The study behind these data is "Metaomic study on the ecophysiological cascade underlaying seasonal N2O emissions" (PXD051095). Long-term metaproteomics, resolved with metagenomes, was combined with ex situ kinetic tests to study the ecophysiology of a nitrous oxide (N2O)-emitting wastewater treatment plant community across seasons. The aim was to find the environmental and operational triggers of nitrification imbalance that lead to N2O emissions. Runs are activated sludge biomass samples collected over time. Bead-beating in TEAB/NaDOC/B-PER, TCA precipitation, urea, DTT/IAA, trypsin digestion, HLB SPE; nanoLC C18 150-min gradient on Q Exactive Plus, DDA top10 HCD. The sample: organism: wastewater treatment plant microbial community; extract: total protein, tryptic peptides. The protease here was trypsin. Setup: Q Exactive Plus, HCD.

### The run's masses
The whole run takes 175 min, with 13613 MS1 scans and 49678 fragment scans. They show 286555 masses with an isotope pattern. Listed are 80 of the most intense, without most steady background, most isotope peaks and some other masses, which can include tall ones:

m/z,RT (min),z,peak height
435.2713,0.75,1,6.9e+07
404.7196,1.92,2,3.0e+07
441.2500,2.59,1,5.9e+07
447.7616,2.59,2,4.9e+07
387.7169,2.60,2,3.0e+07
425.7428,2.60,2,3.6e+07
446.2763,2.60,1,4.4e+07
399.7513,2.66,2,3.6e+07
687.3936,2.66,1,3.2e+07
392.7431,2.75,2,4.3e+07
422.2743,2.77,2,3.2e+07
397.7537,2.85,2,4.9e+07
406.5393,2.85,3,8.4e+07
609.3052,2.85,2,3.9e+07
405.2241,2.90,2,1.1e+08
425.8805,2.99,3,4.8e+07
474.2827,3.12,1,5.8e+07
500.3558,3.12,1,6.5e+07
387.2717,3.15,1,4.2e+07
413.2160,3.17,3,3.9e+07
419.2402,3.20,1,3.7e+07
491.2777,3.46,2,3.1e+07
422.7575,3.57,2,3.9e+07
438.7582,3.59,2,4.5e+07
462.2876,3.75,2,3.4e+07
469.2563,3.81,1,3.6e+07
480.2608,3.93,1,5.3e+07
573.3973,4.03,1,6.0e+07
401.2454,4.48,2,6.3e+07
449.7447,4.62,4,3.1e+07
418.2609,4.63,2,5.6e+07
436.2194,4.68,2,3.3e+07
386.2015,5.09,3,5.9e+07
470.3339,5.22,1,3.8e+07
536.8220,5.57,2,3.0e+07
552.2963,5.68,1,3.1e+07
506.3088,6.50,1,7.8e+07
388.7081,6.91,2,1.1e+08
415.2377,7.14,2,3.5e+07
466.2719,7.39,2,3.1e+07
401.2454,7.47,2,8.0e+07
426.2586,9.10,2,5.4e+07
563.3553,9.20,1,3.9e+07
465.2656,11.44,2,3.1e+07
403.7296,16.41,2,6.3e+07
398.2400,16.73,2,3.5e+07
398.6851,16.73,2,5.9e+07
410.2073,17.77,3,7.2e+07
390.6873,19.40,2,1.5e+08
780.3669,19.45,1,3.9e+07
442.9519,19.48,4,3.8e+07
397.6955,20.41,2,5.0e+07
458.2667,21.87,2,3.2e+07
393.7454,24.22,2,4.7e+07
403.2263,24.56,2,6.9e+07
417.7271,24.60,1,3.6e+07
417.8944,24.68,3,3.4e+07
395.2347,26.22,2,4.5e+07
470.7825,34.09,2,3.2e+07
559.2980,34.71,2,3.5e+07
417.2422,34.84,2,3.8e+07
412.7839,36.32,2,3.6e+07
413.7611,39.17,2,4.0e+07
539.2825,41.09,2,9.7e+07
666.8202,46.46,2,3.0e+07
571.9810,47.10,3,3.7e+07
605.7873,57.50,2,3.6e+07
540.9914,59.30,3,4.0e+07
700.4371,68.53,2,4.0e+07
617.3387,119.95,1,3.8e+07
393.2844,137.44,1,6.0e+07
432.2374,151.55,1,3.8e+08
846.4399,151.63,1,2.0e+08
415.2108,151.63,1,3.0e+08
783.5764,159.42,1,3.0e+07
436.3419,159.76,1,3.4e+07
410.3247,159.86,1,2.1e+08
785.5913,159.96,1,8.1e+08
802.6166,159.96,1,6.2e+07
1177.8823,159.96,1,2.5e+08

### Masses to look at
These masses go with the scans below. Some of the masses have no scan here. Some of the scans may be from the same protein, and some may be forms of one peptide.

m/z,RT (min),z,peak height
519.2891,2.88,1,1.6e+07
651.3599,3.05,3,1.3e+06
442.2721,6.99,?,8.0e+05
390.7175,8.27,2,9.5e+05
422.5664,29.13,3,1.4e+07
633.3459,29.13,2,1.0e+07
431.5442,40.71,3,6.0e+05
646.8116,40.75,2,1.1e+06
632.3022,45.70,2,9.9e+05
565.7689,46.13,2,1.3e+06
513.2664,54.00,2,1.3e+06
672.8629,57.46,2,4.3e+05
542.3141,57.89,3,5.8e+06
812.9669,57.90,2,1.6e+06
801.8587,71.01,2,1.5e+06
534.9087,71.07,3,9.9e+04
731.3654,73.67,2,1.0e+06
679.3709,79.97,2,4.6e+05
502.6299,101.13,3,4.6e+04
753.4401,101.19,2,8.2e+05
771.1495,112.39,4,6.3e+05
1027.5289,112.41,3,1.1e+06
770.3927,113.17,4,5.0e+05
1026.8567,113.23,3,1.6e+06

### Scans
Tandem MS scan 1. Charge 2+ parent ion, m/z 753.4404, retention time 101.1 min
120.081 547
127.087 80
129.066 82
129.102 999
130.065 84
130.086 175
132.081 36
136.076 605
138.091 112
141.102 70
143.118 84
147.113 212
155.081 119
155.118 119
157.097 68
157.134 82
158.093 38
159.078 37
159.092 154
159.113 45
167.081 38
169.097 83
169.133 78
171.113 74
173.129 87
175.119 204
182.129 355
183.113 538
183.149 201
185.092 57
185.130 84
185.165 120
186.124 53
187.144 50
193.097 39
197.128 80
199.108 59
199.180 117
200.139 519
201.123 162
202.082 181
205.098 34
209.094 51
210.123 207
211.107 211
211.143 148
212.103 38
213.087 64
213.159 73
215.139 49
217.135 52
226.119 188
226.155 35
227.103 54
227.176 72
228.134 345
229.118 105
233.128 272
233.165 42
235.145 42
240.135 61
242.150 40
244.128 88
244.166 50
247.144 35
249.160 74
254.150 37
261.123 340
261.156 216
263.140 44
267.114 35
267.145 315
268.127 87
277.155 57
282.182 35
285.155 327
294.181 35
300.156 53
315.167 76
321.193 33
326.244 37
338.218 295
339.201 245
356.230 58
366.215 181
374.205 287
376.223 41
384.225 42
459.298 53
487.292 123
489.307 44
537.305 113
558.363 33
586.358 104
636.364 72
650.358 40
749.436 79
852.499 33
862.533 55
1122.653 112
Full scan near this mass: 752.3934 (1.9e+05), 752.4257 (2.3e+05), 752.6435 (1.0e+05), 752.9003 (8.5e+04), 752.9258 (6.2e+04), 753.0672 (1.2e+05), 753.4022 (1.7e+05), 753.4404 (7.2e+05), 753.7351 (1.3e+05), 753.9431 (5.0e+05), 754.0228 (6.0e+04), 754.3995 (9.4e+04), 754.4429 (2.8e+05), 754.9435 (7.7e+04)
Candidate sequences: {"QVGVPYIIVYLNK": "confident"}
What each peak is:
| m/z | ion |
|---|---|
| 129.10 | y1-H2O |
| 130.09 | y1-NH3 |
| 136.08 | immonium Y |
| 147.11 | y1 |
| 200.14 | a2 |
| 210.12 | b2-H2O |
| 211.11 | b2-NH3 |
| 228.13 | b2 |
| 244.13 | y2-NH3 |
| 254.15 | internal GVP |
| 261.16 | y2 |
| 267.15 | b3-H2O |
| 268.13 | b3-NH3 |
| 285.16 | b3 |
| 326.24 | internal IIV |
| 356.23 | y3-H2O |
| 366.22 | b4-H2O |
| 374.21 | internal PYI |
| 376.22 | internal IVY |
| 384.23 | b4 |
| 487.29 | internal PYII |
| 489.31 | internal YIIV |
| 537.31 | y4 |
| 586.36 | internal PYIIV |
| 636.36 | y5 |
| 852.50 | b8-H2O |
| 862.53 | y7 |
| 1122.65 | y9 |

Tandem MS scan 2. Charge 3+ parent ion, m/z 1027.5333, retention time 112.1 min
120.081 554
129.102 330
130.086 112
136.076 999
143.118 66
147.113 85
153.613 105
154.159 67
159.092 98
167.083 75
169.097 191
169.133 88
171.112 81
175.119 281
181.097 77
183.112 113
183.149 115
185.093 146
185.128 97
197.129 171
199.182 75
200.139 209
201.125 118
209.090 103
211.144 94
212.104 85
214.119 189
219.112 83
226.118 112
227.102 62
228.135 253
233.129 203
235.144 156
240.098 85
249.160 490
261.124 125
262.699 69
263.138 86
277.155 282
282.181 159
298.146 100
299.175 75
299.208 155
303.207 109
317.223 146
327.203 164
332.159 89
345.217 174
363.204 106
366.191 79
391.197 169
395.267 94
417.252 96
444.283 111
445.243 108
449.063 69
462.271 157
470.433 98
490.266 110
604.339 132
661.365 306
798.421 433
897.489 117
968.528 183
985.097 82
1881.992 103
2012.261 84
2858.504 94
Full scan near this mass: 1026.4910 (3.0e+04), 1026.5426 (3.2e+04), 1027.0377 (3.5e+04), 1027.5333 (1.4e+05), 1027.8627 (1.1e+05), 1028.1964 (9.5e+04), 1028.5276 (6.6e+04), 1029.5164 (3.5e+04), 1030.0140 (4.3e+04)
Candidate sequences: {"IYVGGLPYSTTEQQLSDLFAVHGAVTSAR": "probable"}
What each peak is:
| m/z | ion |
|---|---|
| 120.08 | immonium F |
| 136.08 | immonium Y |
| 175.12 | y1 |
| 214.12 | internal VGG |
| 228.14 | internal GGL |
| 249.16 | a2 |
| 277.16 | b2 |
| 327.20 | internal VGGL |
| 391.20 | y8-NH3 2+ |
| 462.27 | a5 |
| 490.27 | b5 |
| 604.34 | y6 |
| 661.37 | y7 |
| 798.42 | y8 |
| 897.49 | y9 |
| 968.53 | y10 |

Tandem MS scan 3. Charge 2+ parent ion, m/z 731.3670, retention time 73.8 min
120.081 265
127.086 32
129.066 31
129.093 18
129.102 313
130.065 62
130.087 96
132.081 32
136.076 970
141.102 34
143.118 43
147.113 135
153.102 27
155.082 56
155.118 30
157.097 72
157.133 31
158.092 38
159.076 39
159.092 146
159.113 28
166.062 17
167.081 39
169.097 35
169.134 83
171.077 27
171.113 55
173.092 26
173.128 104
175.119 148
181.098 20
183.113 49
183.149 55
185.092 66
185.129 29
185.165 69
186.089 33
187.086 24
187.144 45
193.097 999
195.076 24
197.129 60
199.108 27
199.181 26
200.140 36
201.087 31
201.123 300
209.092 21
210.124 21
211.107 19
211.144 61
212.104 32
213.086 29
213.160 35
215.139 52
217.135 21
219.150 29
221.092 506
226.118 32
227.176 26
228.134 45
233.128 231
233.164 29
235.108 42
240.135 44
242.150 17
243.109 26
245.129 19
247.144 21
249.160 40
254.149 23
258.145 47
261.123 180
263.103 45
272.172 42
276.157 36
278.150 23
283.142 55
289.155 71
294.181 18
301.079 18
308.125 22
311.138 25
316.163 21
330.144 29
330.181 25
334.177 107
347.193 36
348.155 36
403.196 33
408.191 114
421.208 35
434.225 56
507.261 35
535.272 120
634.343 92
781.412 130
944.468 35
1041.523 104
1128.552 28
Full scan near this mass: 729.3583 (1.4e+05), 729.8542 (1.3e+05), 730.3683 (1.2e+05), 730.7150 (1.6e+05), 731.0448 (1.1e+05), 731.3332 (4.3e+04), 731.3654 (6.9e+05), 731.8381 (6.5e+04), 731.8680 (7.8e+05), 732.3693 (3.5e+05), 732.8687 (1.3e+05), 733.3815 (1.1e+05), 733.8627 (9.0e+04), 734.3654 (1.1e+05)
Candidate sequences: {"GYLSPYFISSAEK": "confident"}
What each peak is:
| m/z | ion |
|---|---|
| 120.08 | immonium F |
| 129.10 | y1-H2O |
| 130.09 | y1-NH3 |
| 136.08 | immonium Y |
| 147.11 | y1 |
| 157.10 | internal SP-CO |
| 159.08 | internal SA |
| 167.08 | internal SP-H2O |
| 173.09 | internal AE-CO |
| 173.13 | internal LS-CO |
| 183.11 | internal LS-H2O |
| 185.09 | internal SP |
| 193.10 | a2 |
| 201.09 | internal AE |
| 201.12 | internal LS |
| 221.09 | b2 |
| 233.13 | internal PY-CO |
| 258.15 | y2-H2O |
| 261.12 | internal PY |
| 276.16 | y2 |
| 283.14 | internal YF-CO |
| 311.14 | internal YF |
| 316.16 | b3-H2O |
| 330.14 | internal SPY-H2O |
| 334.18 | b3 |
| 347.19 | y3 |
| 348.16 | internal SPY |
| 403.20 | b4-H2O |
| 408.19 | internal PYF |
| 421.21 | b4 |
| 434.23 | y4 |
| 634.34 | y6 |
| 781.41 | y7 |
| 944.47 | y8 |
| 1041.52 | y9 |
| 1128.55 | y10 |

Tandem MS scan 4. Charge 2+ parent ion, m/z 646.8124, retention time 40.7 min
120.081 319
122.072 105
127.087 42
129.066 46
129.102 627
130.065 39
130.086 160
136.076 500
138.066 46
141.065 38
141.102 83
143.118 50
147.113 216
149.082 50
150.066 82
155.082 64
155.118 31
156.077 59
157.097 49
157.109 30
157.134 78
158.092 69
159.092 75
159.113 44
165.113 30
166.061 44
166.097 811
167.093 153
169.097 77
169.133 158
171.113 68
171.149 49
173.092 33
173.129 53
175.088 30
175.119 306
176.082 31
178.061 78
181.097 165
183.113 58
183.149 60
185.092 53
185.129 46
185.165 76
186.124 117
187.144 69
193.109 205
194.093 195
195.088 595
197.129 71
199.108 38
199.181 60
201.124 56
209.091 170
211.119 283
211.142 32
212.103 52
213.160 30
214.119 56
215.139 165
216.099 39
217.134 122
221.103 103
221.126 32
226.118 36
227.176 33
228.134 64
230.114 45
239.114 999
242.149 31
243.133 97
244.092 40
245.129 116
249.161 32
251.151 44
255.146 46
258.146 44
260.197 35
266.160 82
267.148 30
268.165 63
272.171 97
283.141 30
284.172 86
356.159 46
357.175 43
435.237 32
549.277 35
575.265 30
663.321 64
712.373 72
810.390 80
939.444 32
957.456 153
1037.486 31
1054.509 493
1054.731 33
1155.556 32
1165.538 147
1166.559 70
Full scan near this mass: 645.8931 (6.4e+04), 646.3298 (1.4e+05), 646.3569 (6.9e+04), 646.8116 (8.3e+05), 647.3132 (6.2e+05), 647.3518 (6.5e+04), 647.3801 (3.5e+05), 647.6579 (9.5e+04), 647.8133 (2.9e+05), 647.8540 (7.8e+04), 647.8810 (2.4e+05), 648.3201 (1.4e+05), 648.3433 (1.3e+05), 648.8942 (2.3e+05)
Candidate sequences: {"HTPFFNNYRP": "confident"}
What each peak is:
| m/z | ion |
|---|---|
| 120.08 | immonium F |
| 136.08 | immonium Y |
| 211.12 | a2 |
| 221.10 | b2-H2O |
| 239.11 | b2 |
| 255.15 | y2-NH3 |
| 272.17 | y2 |
| 435.24 | y3 |
| 549.28 | y4 |
| 663.32 | y5 |
| 810.39 | y6 |
| 957.46 | y7 |
| 1037.49 | y8-NH3 |
| 1054.51 | y8 |
| 1155.56 | y9 |

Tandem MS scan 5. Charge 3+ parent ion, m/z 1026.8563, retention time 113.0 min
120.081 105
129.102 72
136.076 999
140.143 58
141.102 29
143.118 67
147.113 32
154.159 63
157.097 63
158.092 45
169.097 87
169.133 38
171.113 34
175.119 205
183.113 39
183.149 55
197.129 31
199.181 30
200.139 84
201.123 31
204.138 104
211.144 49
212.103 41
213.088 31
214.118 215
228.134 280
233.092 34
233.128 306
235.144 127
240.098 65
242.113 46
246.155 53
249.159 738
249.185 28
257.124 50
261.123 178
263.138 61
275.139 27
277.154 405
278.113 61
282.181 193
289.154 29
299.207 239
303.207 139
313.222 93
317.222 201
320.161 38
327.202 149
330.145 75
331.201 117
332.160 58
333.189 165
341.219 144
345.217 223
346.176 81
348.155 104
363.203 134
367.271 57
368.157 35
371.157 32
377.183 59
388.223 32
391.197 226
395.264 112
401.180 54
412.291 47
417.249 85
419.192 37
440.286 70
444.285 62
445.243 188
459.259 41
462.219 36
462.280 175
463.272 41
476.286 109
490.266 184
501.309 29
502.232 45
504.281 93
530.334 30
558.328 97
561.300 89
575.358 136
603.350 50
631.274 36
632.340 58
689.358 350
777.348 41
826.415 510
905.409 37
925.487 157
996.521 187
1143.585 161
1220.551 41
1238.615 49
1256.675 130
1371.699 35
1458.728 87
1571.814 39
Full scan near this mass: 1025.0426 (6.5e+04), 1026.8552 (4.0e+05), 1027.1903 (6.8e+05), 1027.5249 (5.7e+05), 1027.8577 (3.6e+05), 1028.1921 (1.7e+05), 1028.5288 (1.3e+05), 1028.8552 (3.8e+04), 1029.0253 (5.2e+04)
Candidate sequences: {"IYVGGLPYSATEQQLSDLFAVHGAVESAR": "confident"}
What each peak is:
| m/z | ion |
|---|---|
| 120.08 | immonium F |
| 129.10 | internal VG-CO |
| 136.08 | immonium Y |
| 143.12 | internal GL-CO |
| 157.10 | internal VG |
| 158.09 | y1-NH3 |
| 171.11 | internal GL |
| 175.12 | y1 |
| 183.11 | internal LS-H2O |
| 183.15 | internal LP-CO |
| 201.12 | internal LS |
| 211.14 | internal LP |
| 214.12 | internal VGG |
| 228.13 | internal GGL |
| 233.13 | internal PY-CO |
| 235.14 | internal YV-CO |
| 246.16 | y2 |
| 249.16 | a2 |
| 257.12 | internal QQ |
| 261.12 | internal PY |
| 263.14 | internal YV |
| 277.15 | b2 |
| 320.16 | internal YVG |
| 327.20 | internal VGGL |
| 330.15 | internal PYS-H2O |
| 333.19 | y3 |
| 348.16 | internal PYS |
| 377.18 | internal YVGG |
| 419.19 | internal PYSA |
| 490.27 | b5 |
| 561.30 | y5 |
| 575.36 | a6 |
| 603.35 | b6 |
| 632.34 | y6 |
| 689.36 | y7 |
| 826.42 | y8 |
| 925.49 | y9 |
| 996.52 | y10 |
| 1143.59 | y11 |
| 1238.62 | y23 2+ |
| 1256.68 | y12 |
| 1371.70 | y13 |
| 1458.73 | y14 |
| 1571.81 | y15 |

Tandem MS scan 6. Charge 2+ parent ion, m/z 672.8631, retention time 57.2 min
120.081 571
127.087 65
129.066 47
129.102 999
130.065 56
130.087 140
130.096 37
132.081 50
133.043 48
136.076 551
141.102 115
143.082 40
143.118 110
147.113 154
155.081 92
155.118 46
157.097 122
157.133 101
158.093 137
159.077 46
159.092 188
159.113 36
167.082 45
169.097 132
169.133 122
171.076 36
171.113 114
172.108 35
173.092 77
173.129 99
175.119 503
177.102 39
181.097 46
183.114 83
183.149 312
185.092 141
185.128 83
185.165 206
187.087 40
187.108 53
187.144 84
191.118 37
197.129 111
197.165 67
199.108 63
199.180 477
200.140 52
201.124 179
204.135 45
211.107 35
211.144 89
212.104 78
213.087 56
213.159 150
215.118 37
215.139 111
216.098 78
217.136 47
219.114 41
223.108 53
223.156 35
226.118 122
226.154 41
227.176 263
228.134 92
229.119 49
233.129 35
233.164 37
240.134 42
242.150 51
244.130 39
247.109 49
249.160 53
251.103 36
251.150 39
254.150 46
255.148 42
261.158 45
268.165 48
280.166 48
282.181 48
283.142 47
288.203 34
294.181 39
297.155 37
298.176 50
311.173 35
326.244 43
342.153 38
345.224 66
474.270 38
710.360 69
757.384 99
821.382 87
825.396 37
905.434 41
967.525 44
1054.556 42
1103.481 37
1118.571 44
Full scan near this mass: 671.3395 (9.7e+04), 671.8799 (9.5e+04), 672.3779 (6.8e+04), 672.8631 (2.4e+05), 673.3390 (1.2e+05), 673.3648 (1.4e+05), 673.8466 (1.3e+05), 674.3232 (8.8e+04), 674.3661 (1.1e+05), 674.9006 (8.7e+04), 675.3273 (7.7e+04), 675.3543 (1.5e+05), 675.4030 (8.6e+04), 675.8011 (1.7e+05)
Candidate sequences: {"LISPIAM[+15.9949]EEGLR": "confident"}
What each peak is:
| m/z | ion |
|---|---|
| 158.09 | y1-NH3 |
| 175.12 | y1 |
| 199.18 | a2 |
| 227.18 | b2 |
| 288.20 | y2 |
| 345.22 | y3 |
| 474.27 | y4 |
| 757.38 | y7-CH4SO |
| 821.38 | y7 |
| 967.53 | y9-CH4SO |
| 1054.56 | y10-CH4SO |

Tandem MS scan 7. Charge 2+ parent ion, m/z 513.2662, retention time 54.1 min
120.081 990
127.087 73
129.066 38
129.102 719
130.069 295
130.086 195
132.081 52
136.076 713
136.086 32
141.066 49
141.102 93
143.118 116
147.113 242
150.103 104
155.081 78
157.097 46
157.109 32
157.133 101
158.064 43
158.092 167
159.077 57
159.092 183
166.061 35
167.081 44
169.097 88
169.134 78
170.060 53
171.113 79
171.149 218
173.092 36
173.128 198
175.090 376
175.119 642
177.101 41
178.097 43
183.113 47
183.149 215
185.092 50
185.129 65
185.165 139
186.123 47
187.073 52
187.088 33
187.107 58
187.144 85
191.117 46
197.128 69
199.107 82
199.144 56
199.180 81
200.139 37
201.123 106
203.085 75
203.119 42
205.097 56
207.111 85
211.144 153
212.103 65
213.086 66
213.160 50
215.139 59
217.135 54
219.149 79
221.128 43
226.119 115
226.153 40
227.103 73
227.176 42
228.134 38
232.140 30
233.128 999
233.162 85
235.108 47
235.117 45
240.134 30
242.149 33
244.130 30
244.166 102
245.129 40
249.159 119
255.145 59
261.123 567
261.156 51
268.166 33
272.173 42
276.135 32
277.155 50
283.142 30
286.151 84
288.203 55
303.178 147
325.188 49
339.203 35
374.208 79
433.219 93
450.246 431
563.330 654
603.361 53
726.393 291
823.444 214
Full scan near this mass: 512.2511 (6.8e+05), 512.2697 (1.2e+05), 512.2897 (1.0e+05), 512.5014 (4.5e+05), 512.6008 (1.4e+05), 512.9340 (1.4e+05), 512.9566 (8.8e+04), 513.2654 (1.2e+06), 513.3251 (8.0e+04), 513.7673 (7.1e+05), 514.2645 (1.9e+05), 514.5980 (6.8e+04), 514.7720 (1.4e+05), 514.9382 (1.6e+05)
Candidate sequences: {"MAPYIFGAR": "confident"}
What each peak is:
| m/z | ion |
|---|---|
| 120.08 | immonium F |
| 136.08 | immonium Y |
| 157.11 | y1-H2O |
| 158.09 | y1-NH3 |
| 175.09 | a2 |
| 175.12 | y1 |
| 203.09 | b2 |
| 276.14 | internal FGA |
| 286.15 | y3-NH3 |
| 303.18 | y3 |
| 374.21 | internal PYI |
| 433.22 | y4-NH3 |
| 450.25 | y4 |
| 563.33 | y5 |
| 726.39 | y6 |
| 823.44 | y7 |

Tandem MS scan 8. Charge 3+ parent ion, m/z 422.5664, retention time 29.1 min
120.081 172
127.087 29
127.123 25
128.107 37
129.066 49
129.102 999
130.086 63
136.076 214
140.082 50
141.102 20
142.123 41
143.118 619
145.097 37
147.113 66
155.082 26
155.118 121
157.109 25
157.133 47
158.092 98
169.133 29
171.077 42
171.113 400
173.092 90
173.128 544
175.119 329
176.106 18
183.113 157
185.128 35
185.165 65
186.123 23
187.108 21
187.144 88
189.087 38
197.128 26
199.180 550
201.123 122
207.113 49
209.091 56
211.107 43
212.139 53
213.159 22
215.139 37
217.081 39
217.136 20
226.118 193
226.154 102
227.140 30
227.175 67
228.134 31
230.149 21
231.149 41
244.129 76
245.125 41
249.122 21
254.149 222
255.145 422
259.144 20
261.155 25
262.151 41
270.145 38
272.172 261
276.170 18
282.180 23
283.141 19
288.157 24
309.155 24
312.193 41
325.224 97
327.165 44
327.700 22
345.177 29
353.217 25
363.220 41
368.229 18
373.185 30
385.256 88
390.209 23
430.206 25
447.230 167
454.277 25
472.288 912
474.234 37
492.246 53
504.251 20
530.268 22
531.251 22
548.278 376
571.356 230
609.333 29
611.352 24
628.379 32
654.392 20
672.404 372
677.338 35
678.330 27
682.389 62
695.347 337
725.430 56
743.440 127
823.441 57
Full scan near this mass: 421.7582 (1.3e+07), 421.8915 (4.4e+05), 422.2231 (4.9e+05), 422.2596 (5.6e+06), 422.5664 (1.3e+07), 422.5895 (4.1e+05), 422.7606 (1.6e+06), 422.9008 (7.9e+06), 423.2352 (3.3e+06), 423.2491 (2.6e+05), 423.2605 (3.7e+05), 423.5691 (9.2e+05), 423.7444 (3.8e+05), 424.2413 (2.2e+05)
Candidate sequences: {"IITDKFTGQSR": "confident"}
What each peak is:
| m/z | ion |
|---|---|
| 120.08 | immonium F |
| 157.11 | y1-H2O |
| 158.09 | y1-NH3 |
| 175.12 | y1 |
| 199.18 | a2 |
| 227.18 | b2 |
| 245.13 | y2-NH3 |
| 262.15 | y2 |
| 327.17 | internal TDK-H2O |
| 345.18 | internal TDK |
| 373.19 | y3-NH3 |
| 390.21 | y3 |
| 430.21 | y4-NH3 |
| 447.23 | y4 |
| 492.25 | internal TDKF |
| 530.27 | y5-H2O |
| 531.25 | y5-NH3 |
| 548.28 | y5 |
| 677.34 | y6-H2O |
| 695.35 | y6 |
| 823.44 | y7 |

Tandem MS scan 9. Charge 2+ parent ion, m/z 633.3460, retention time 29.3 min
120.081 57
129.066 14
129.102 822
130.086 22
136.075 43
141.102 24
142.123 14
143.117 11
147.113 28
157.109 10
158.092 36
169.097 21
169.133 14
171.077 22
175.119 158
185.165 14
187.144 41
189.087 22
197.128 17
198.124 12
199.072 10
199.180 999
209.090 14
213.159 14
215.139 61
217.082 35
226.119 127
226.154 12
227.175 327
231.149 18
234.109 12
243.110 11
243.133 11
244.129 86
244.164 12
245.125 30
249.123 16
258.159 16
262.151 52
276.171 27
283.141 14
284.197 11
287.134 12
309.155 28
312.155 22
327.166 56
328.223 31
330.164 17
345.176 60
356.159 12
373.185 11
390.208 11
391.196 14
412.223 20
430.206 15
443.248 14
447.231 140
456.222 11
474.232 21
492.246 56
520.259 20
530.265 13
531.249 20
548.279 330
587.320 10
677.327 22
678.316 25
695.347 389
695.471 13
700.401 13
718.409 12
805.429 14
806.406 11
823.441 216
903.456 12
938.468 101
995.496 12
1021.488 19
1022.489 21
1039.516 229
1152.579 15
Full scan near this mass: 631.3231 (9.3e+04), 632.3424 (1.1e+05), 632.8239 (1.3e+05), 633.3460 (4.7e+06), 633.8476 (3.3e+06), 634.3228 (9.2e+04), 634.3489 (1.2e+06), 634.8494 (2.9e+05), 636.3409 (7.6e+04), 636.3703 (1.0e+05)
The same neutral mass as scan 8, in a different charge state and at about the same time. Recurring here: that scan's b2, y1, y2, y3, y4, y5, y6 and y7.
Candidate sequences: {"IITDKFTGQSR": "confident"}
What each peak is:
| m/z | ion |
|---|---|
| 120.08 | immonium F |
| 157.11 | y1-H2O |
| 158.09 | y1-NH3 |
| 175.12 | y1 |
| 187.14 | internal IT-CO |
| 189.09 | internal TD-CO |
| 197.13 | internal IT-H2O |
| 199.07 | internal TD-H2O |
| 199.18 | a2 |
| 215.14 | internal IT |
| 217.08 | internal TD |
| 227.18 | b2 |
| 244.13 | internal DK |
| 245.13 | y2-NH3 |
| 249.12 | internal FT |
| 262.15 | y2 |
| 276.17 | internal KF |
| 287.13 | internal TGQ |
| 312.16 | internal ITD-H2O |
| 327.17 | internal TDK-H2O |
| 328.22 | b3 |
| 330.16 | internal ITD |
| 345.18 | internal TDK |
| 373.19 | y3-NH3 |
| 390.21 | y3 |
| 391.20 | internal DKF |
| 412.22 | y7 2+ |
| 430.21 | y4-NH3 |
| 443.25 | b4 |
| 447.23 | y4 |
| 492.25 | internal TDKF |
| 520.26 | y9 2+ |
| 530.27 | y5-H2O |
| 531.25 | y5-NH3 |
| 548.28 | y5 |
| 678.32 | y6-NH3 |
| 695.35 | y6 |
| 700.40 | b6-H2O |
| 718.41 | b6 |
| 805.43 | y7-H2O |
| 823.44 | y7 |
| 938.47 | y8 |
| 1022.49 | y9-NH3 |
| 1039.52 | y9 |

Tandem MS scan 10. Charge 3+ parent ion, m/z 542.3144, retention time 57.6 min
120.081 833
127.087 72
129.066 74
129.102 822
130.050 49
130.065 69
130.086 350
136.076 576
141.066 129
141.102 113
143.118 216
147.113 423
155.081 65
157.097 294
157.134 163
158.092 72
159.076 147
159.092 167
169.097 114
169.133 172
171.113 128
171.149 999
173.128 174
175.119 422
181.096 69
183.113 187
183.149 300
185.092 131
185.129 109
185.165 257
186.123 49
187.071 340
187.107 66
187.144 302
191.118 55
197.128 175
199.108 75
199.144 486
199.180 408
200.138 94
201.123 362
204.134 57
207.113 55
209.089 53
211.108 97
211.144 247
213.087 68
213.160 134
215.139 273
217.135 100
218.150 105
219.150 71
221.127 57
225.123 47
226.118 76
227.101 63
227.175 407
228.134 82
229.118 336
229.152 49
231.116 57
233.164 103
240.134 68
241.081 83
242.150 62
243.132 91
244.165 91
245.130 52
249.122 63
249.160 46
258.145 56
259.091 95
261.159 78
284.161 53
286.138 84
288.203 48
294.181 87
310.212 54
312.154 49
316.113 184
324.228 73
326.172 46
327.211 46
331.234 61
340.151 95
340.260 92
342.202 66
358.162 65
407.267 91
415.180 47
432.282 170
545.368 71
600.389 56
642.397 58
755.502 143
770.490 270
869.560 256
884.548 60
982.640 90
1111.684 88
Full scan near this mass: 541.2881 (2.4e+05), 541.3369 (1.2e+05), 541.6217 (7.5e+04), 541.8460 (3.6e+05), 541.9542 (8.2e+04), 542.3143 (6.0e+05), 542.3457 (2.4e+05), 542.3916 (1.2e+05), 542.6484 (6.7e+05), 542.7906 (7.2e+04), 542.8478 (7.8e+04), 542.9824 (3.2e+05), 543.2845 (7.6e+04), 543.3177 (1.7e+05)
Candidate sequences: {"VGEEVEIVGIRPTVK": "confident"}
What each peak is:
| m/z | ion |
|---|---|
| 129.10 | a2 |
| 130.09 | y1-NH3 |
| 147.11 | y1 |
| 157.10 | b2 |
| 229.15 | y2-NH3 |
| 258.15 | a3 |
| 286.14 | b3 |
| 415.18 | b4 |
| 600.39 | y5 |
| 770.49 | y7 |
| 869.56 | y8 |
| 982.64 | y9 |
| 1111.68 | y10 |

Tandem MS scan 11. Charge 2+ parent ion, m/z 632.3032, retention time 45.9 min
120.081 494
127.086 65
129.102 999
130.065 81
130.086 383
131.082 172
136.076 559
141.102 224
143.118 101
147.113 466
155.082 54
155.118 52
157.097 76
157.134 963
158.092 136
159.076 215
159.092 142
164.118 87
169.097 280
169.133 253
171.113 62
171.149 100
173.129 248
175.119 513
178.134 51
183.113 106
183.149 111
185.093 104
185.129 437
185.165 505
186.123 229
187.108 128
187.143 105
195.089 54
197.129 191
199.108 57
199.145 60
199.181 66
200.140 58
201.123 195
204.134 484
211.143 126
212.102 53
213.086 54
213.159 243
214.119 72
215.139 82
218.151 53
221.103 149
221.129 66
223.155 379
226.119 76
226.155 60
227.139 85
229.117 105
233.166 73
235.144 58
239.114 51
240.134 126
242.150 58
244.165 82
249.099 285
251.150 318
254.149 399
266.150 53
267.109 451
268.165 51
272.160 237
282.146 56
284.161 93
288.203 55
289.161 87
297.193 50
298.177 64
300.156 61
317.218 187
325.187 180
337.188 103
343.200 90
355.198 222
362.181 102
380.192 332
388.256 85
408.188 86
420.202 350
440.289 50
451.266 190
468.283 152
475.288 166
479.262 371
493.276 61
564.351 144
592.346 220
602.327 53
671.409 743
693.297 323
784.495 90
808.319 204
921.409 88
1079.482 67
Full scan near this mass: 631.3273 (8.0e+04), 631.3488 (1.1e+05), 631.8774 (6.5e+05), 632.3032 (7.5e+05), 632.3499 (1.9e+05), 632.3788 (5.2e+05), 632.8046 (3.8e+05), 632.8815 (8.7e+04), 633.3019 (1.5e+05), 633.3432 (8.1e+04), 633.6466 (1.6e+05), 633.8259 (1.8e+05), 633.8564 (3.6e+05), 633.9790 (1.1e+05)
Candidate sequences: {"AISALN[+0.9840]GTDMGGR": "confident"}
What each peak is:
| m/z | ion |
|---|---|
| 157.13 | a2 |
| 158.09 | y1-NH3 |
| 175.12 | y1 |
| 185.13 | b2 |
| 244.17 | a3 |
| 254.15 | b3-H2O |
| 272.16 | b3 |
| 289.16 | y3 |
| 300.16 | internal ALN[+0.9840] |
| 325.19 | b4-H2O |
| 343.20 | b4 |
| 420.20 | y4 |
| 693.30 | y7 |
| 808.32 | y8 |
| 921.41 | y9 |
| 1079.48 | y11 |

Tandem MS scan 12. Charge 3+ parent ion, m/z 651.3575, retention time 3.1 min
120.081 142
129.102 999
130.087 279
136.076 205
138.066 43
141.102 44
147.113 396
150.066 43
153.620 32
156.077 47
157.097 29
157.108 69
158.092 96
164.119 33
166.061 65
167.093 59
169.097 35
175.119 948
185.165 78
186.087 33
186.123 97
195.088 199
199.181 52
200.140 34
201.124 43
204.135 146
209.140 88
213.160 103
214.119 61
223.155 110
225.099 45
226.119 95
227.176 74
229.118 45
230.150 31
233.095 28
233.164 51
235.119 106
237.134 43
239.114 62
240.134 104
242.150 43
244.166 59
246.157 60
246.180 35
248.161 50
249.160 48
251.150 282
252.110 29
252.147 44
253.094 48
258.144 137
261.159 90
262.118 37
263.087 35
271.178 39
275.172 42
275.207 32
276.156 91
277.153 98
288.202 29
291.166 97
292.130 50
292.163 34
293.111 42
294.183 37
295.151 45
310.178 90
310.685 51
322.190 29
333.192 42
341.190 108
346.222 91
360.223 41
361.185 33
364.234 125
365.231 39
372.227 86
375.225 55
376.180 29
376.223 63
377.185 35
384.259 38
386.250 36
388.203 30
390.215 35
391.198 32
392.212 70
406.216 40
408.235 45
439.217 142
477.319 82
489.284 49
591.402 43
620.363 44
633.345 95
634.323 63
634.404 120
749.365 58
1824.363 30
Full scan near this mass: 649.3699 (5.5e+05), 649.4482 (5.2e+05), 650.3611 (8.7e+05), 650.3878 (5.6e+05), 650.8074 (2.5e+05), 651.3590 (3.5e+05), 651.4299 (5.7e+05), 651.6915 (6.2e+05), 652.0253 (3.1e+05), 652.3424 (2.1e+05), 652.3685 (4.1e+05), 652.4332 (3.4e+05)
Candidate sequences: {"RTKPHVNVGTIGHVDHGK": "probable"}
What each peak is:
| m/z | ion |
|---|---|
| 129.10 | y1-H2O |
| 130.09 | y1-NH3 |
| 147.11 | y1 |
| 186.12 | y2-H2O |
| 204.14 | y2 |
| 310.69 | b5 2+ |
| 341.19 | y3 |
| 360.22 | b6 2+ |
| 386.25 | b3 |
| 408.24 | b7-H2O 2+ |
| 620.36 | b5 |
| 749.37 | y7 |

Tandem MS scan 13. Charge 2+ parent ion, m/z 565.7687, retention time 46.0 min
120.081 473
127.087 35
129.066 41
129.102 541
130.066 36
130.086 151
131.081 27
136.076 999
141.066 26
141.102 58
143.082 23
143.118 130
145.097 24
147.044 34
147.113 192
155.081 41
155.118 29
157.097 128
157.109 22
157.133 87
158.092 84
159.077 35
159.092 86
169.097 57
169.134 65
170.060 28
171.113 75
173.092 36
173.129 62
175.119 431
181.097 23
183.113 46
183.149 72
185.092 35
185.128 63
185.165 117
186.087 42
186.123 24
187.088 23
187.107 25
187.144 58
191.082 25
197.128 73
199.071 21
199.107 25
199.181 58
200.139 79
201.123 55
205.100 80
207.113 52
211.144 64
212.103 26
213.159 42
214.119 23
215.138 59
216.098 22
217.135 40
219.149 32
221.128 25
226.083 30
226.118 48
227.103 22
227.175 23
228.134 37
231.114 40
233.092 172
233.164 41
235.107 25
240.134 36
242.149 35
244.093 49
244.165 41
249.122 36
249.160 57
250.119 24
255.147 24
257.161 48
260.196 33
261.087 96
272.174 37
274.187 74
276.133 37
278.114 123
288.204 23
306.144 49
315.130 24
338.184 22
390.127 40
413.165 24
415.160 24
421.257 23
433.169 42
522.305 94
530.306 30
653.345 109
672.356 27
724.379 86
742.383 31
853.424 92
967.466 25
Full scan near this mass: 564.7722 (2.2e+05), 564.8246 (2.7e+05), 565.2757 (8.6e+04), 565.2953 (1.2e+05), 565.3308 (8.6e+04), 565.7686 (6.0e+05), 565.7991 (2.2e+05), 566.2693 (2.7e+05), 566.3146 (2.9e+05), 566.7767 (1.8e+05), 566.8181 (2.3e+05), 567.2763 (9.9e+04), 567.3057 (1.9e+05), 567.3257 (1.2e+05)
Candidate sequences: {"YNEAMTFVR": "confident"}
What each peak is:
| m/z | ion |
|---|---|
| 120.08 | immonium F |
| 136.08 | immonium Y |
| 157.11 | y1-H2O |
| 158.09 | y1-NH3 |
| 175.12 | y1 |
| 250.12 | a2 |
| 257.16 | y2-NH3 |
| 261.09 | b2-NH3 |
| 274.19 | y2 |
| 278.11 | b2 |
| 315.13 | internal NEA |
| 390.13 | b3-NH3 |
| 421.26 | y3 |
| 522.31 | y4 |
| 653.35 | y5 |
| 724.38 | y6 |
| 853.42 | y7 |
| 967.47 | y8 |

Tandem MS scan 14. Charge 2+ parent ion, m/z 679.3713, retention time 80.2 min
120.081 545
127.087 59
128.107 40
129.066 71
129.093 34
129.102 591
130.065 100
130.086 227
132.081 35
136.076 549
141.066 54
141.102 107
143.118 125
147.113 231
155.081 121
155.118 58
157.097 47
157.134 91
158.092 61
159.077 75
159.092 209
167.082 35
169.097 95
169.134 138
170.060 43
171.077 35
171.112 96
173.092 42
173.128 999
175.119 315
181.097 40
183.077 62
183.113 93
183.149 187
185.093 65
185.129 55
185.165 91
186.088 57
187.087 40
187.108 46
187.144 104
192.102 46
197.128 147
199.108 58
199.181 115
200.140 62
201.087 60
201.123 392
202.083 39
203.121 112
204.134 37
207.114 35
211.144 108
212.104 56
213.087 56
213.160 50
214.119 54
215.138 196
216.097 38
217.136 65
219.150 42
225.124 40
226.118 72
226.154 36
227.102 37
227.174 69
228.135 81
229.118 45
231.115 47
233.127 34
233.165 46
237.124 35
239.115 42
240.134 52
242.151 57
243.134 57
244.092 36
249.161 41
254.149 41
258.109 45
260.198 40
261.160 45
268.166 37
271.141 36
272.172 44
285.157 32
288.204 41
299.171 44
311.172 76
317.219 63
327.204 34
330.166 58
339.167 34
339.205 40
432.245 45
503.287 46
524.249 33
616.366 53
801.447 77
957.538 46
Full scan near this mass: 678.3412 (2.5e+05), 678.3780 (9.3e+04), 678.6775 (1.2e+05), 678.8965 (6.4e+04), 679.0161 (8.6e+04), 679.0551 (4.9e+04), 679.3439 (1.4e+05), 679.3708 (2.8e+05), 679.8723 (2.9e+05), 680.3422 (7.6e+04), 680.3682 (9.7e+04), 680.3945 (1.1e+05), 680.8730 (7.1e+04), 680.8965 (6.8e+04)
Candidate sequences: {"SLEAGVNALADAVK": "confident"}
What each peak is:
| m/z | ion |
|---|---|
| 129.10 | y1-H2O |
| 130.09 | y1-NH3 |
| 147.11 | y1 |
| 173.13 | a2 |
| 183.11 | b2-H2O |
| 201.12 | b2 |
| 228.14 | internal AGV |
| 258.11 | internal EAG |
| 271.14 | internal GVN |
| 285.16 | internal VNA |
| 299.17 | internal NAL |
| 317.22 | y3 |
| 330.17 | b3 |
| 432.25 | y4 |
| 503.29 | y5 |
| 616.37 | y6 |
| 801.45 | y8 |
| 957.54 | y10 |

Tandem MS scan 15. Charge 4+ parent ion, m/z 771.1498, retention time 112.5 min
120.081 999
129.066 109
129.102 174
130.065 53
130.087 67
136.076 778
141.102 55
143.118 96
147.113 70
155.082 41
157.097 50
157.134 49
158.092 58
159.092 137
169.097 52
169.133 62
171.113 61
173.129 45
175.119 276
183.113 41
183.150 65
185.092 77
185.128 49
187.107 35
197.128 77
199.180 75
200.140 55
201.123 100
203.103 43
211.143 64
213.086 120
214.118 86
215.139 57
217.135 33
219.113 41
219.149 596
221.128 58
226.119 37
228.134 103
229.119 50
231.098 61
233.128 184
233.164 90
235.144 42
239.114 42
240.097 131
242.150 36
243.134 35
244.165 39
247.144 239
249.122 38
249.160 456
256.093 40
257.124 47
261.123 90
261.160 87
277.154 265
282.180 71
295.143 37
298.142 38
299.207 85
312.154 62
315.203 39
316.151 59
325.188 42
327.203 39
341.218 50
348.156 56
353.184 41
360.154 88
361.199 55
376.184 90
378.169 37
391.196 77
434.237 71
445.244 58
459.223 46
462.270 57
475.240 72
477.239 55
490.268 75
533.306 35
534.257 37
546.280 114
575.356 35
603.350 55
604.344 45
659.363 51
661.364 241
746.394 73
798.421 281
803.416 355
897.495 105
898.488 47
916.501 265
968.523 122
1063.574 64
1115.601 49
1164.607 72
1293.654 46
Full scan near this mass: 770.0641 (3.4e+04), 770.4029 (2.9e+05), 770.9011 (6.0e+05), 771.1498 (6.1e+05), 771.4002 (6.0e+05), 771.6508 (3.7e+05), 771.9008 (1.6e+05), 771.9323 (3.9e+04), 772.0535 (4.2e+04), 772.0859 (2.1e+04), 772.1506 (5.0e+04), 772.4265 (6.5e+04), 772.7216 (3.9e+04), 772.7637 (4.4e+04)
Candidate sequences: {"IYVGGLPYSTTEQQLSDLFAVHGAVTSAR at M+1": "probable"}
What each peak is:
| m/z | ion |
|---|---|
| 120.08 | immonium F |
| 136.08 | immonium Y |
| 158.09 | y1-NH3 |
| 175.12 | y1 |
| 214.12 | internal VGG |
| 228.13 | internal GGL |
| 249.16 | a2 |
| 277.15 | b2 |
| 298.14 | internal LSD-H2O |
| 316.15 | internal LSD |
| 325.19 | internal GGLP |
| 327.20 | internal VGGL |
| 348.16 | internal PYS |
| 376.18 | internal DLF |
| 391.20 | y8-NH3 2+ |
| 434.24 | y4 |
| 462.27 | a5 |
| 490.27 | b5 |
| 533.31 | y5 |
| 575.36 | a6 |
| 603.35 | b6 |
| 604.34 | y6 |
| 661.36 | y7 |
| 798.42 | y8 |
| 897.50 | y9 |
| 968.52 | y10 |
| 1115.60 | y11 |

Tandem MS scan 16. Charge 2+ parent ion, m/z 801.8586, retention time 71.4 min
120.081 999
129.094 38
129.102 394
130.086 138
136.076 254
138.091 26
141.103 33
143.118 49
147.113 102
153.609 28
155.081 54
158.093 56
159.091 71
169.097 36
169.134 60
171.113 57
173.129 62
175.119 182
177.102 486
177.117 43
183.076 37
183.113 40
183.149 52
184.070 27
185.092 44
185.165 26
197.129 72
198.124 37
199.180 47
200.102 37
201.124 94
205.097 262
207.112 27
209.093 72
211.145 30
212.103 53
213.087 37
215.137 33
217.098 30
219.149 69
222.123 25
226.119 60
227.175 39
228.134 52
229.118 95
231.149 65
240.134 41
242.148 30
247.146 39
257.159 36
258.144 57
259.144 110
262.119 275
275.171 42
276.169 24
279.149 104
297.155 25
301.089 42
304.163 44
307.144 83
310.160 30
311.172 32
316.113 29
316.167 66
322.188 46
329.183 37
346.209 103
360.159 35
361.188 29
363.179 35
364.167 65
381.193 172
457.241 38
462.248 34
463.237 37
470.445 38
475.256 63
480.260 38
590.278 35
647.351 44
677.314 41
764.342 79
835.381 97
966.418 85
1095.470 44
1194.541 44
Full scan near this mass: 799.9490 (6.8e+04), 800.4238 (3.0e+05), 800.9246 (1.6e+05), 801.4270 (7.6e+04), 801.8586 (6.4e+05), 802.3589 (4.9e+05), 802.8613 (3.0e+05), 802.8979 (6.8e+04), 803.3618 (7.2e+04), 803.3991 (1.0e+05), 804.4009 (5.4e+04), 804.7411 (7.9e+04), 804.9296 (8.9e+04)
Candidate sequences: {"GFGFVEMASSDEAQK": "confident"}
What each peak is:
| m/z | ion |
|---|---|
| 120.08 | immonium F |
| 129.10 | y1-H2O |
| 130.09 | y1-NH3 |
| 147.11 | y1 |
| 177.10 | a2 |
| 200.10 | internal AQ |
| 201.12 | internal VE-CO |
| 205.10 | b2 |
| 219.15 | internal FV-CO |
| 229.12 | internal VE |
| 247.15 | internal FV |
| 257.16 | y2-H2O |
| 258.14 | y2-NH3 |
| 262.12 | b3 |
| 275.17 | y2 |
| 304.16 | internal GFV |
| 316.11 | internal DEA |
| 329.18 | y3-NH3 |
| 346.21 | y3 |
| 360.16 | internal VEM |
| 457.24 | y4-H2O |
| 475.26 | y4 |
| 590.28 | y5 |
| 677.31 | y6 |
| 764.34 | y7 |
| 835.38 | y8 |
| 966.42 | y9 |
| 1095.47 | y10 |
| 1194.54 | y11 |

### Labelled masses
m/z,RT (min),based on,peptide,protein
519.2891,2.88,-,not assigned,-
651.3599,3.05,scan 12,RTKPHVNVGTIGHVDHGK,tuf
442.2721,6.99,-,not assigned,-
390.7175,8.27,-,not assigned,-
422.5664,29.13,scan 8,IITDKFTGQSR,Putative RNA-binding protein RbpA (D8PIC8)
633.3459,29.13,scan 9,IITDKFTGQSR,Putative RNA-binding protein RbpA (D8PIC8)
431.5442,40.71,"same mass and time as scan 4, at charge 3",HTPFFNNYRP,tuf
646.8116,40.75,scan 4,HTPFFNNYRP,tuf
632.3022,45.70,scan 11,AISALN[+0.9840]GTDMGGR,Putative RNA-binding protein RbpA (D8PIC8)
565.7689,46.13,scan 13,YNEAMTFVR,rpsB
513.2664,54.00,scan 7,MAPYIFGAR,rpsB
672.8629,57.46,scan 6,LISPIAM[+15.9949]EEGLR,a variant or close relative of tuf
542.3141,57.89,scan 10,VGEEVEIVGIRPTVK,tuf
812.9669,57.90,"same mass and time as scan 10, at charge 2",VGEEVEIVGIRPTVK,tuf
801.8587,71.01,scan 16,GFGFVEMASSDEAQK,Putative RNA-binding protein RbpA (D8PIC8)
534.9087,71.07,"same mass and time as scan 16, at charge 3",GFGFVEMASSDEAQK,Putative RNA-binding protein RbpA (D8PIC8)
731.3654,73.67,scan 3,GYLSPYFISSAEK,groEL
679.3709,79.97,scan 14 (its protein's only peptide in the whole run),SLEAGVNALADAVK,groEL (rests on one peptide)
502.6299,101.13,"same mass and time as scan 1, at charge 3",QVGVPYIIVYLNK,tuf
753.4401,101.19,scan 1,QVGVPYIIVYLNK,tuf
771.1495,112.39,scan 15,IYVGGLPYSTTEQQLSDLFAVHGAVTSAR at M+1,a variant or close relative of Putative RNA-binding protein RbpA (D8PIC8)
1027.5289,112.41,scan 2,IYVGGLPYSTTEQQLSDLFAVHGAVTSAR,a variant or close relative of Putative RNA-binding protein RbpA (D8PIC8)
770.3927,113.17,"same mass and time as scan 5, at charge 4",IYVGGLPYSATEQQLSDLFAVHGAVESAR,Putative RNA-binding protein RbpA (D8PIC8)
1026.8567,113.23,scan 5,IYVGGLPYSATEQQLSDLFAVHGAVESAR,Putative RNA-binding protein RbpA (D8PIC8)

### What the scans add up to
- Scans 1, 4, 6, 10 and 12: 5 peptides of Elongation factor Tu (tuf, A0ABX1TV32, Candidatus Accumulibacter) or of its close relatives.
- Scans 2, 5, 8, 9, 11, 15 and 16: 5 peptides of Putative RNA-binding protein RbpA (NIDE3327, D8PIC8, Nitrospira defluvii) or of its close relatives.
- Scans 7 and 13: 2 peptides of Small ribosomal subunit protein uS2 (rpsB, A0A6A7RQG0, Candidatus Accumulibacter). These scans cover residues 26-34 and 49-57 of its 247 residues.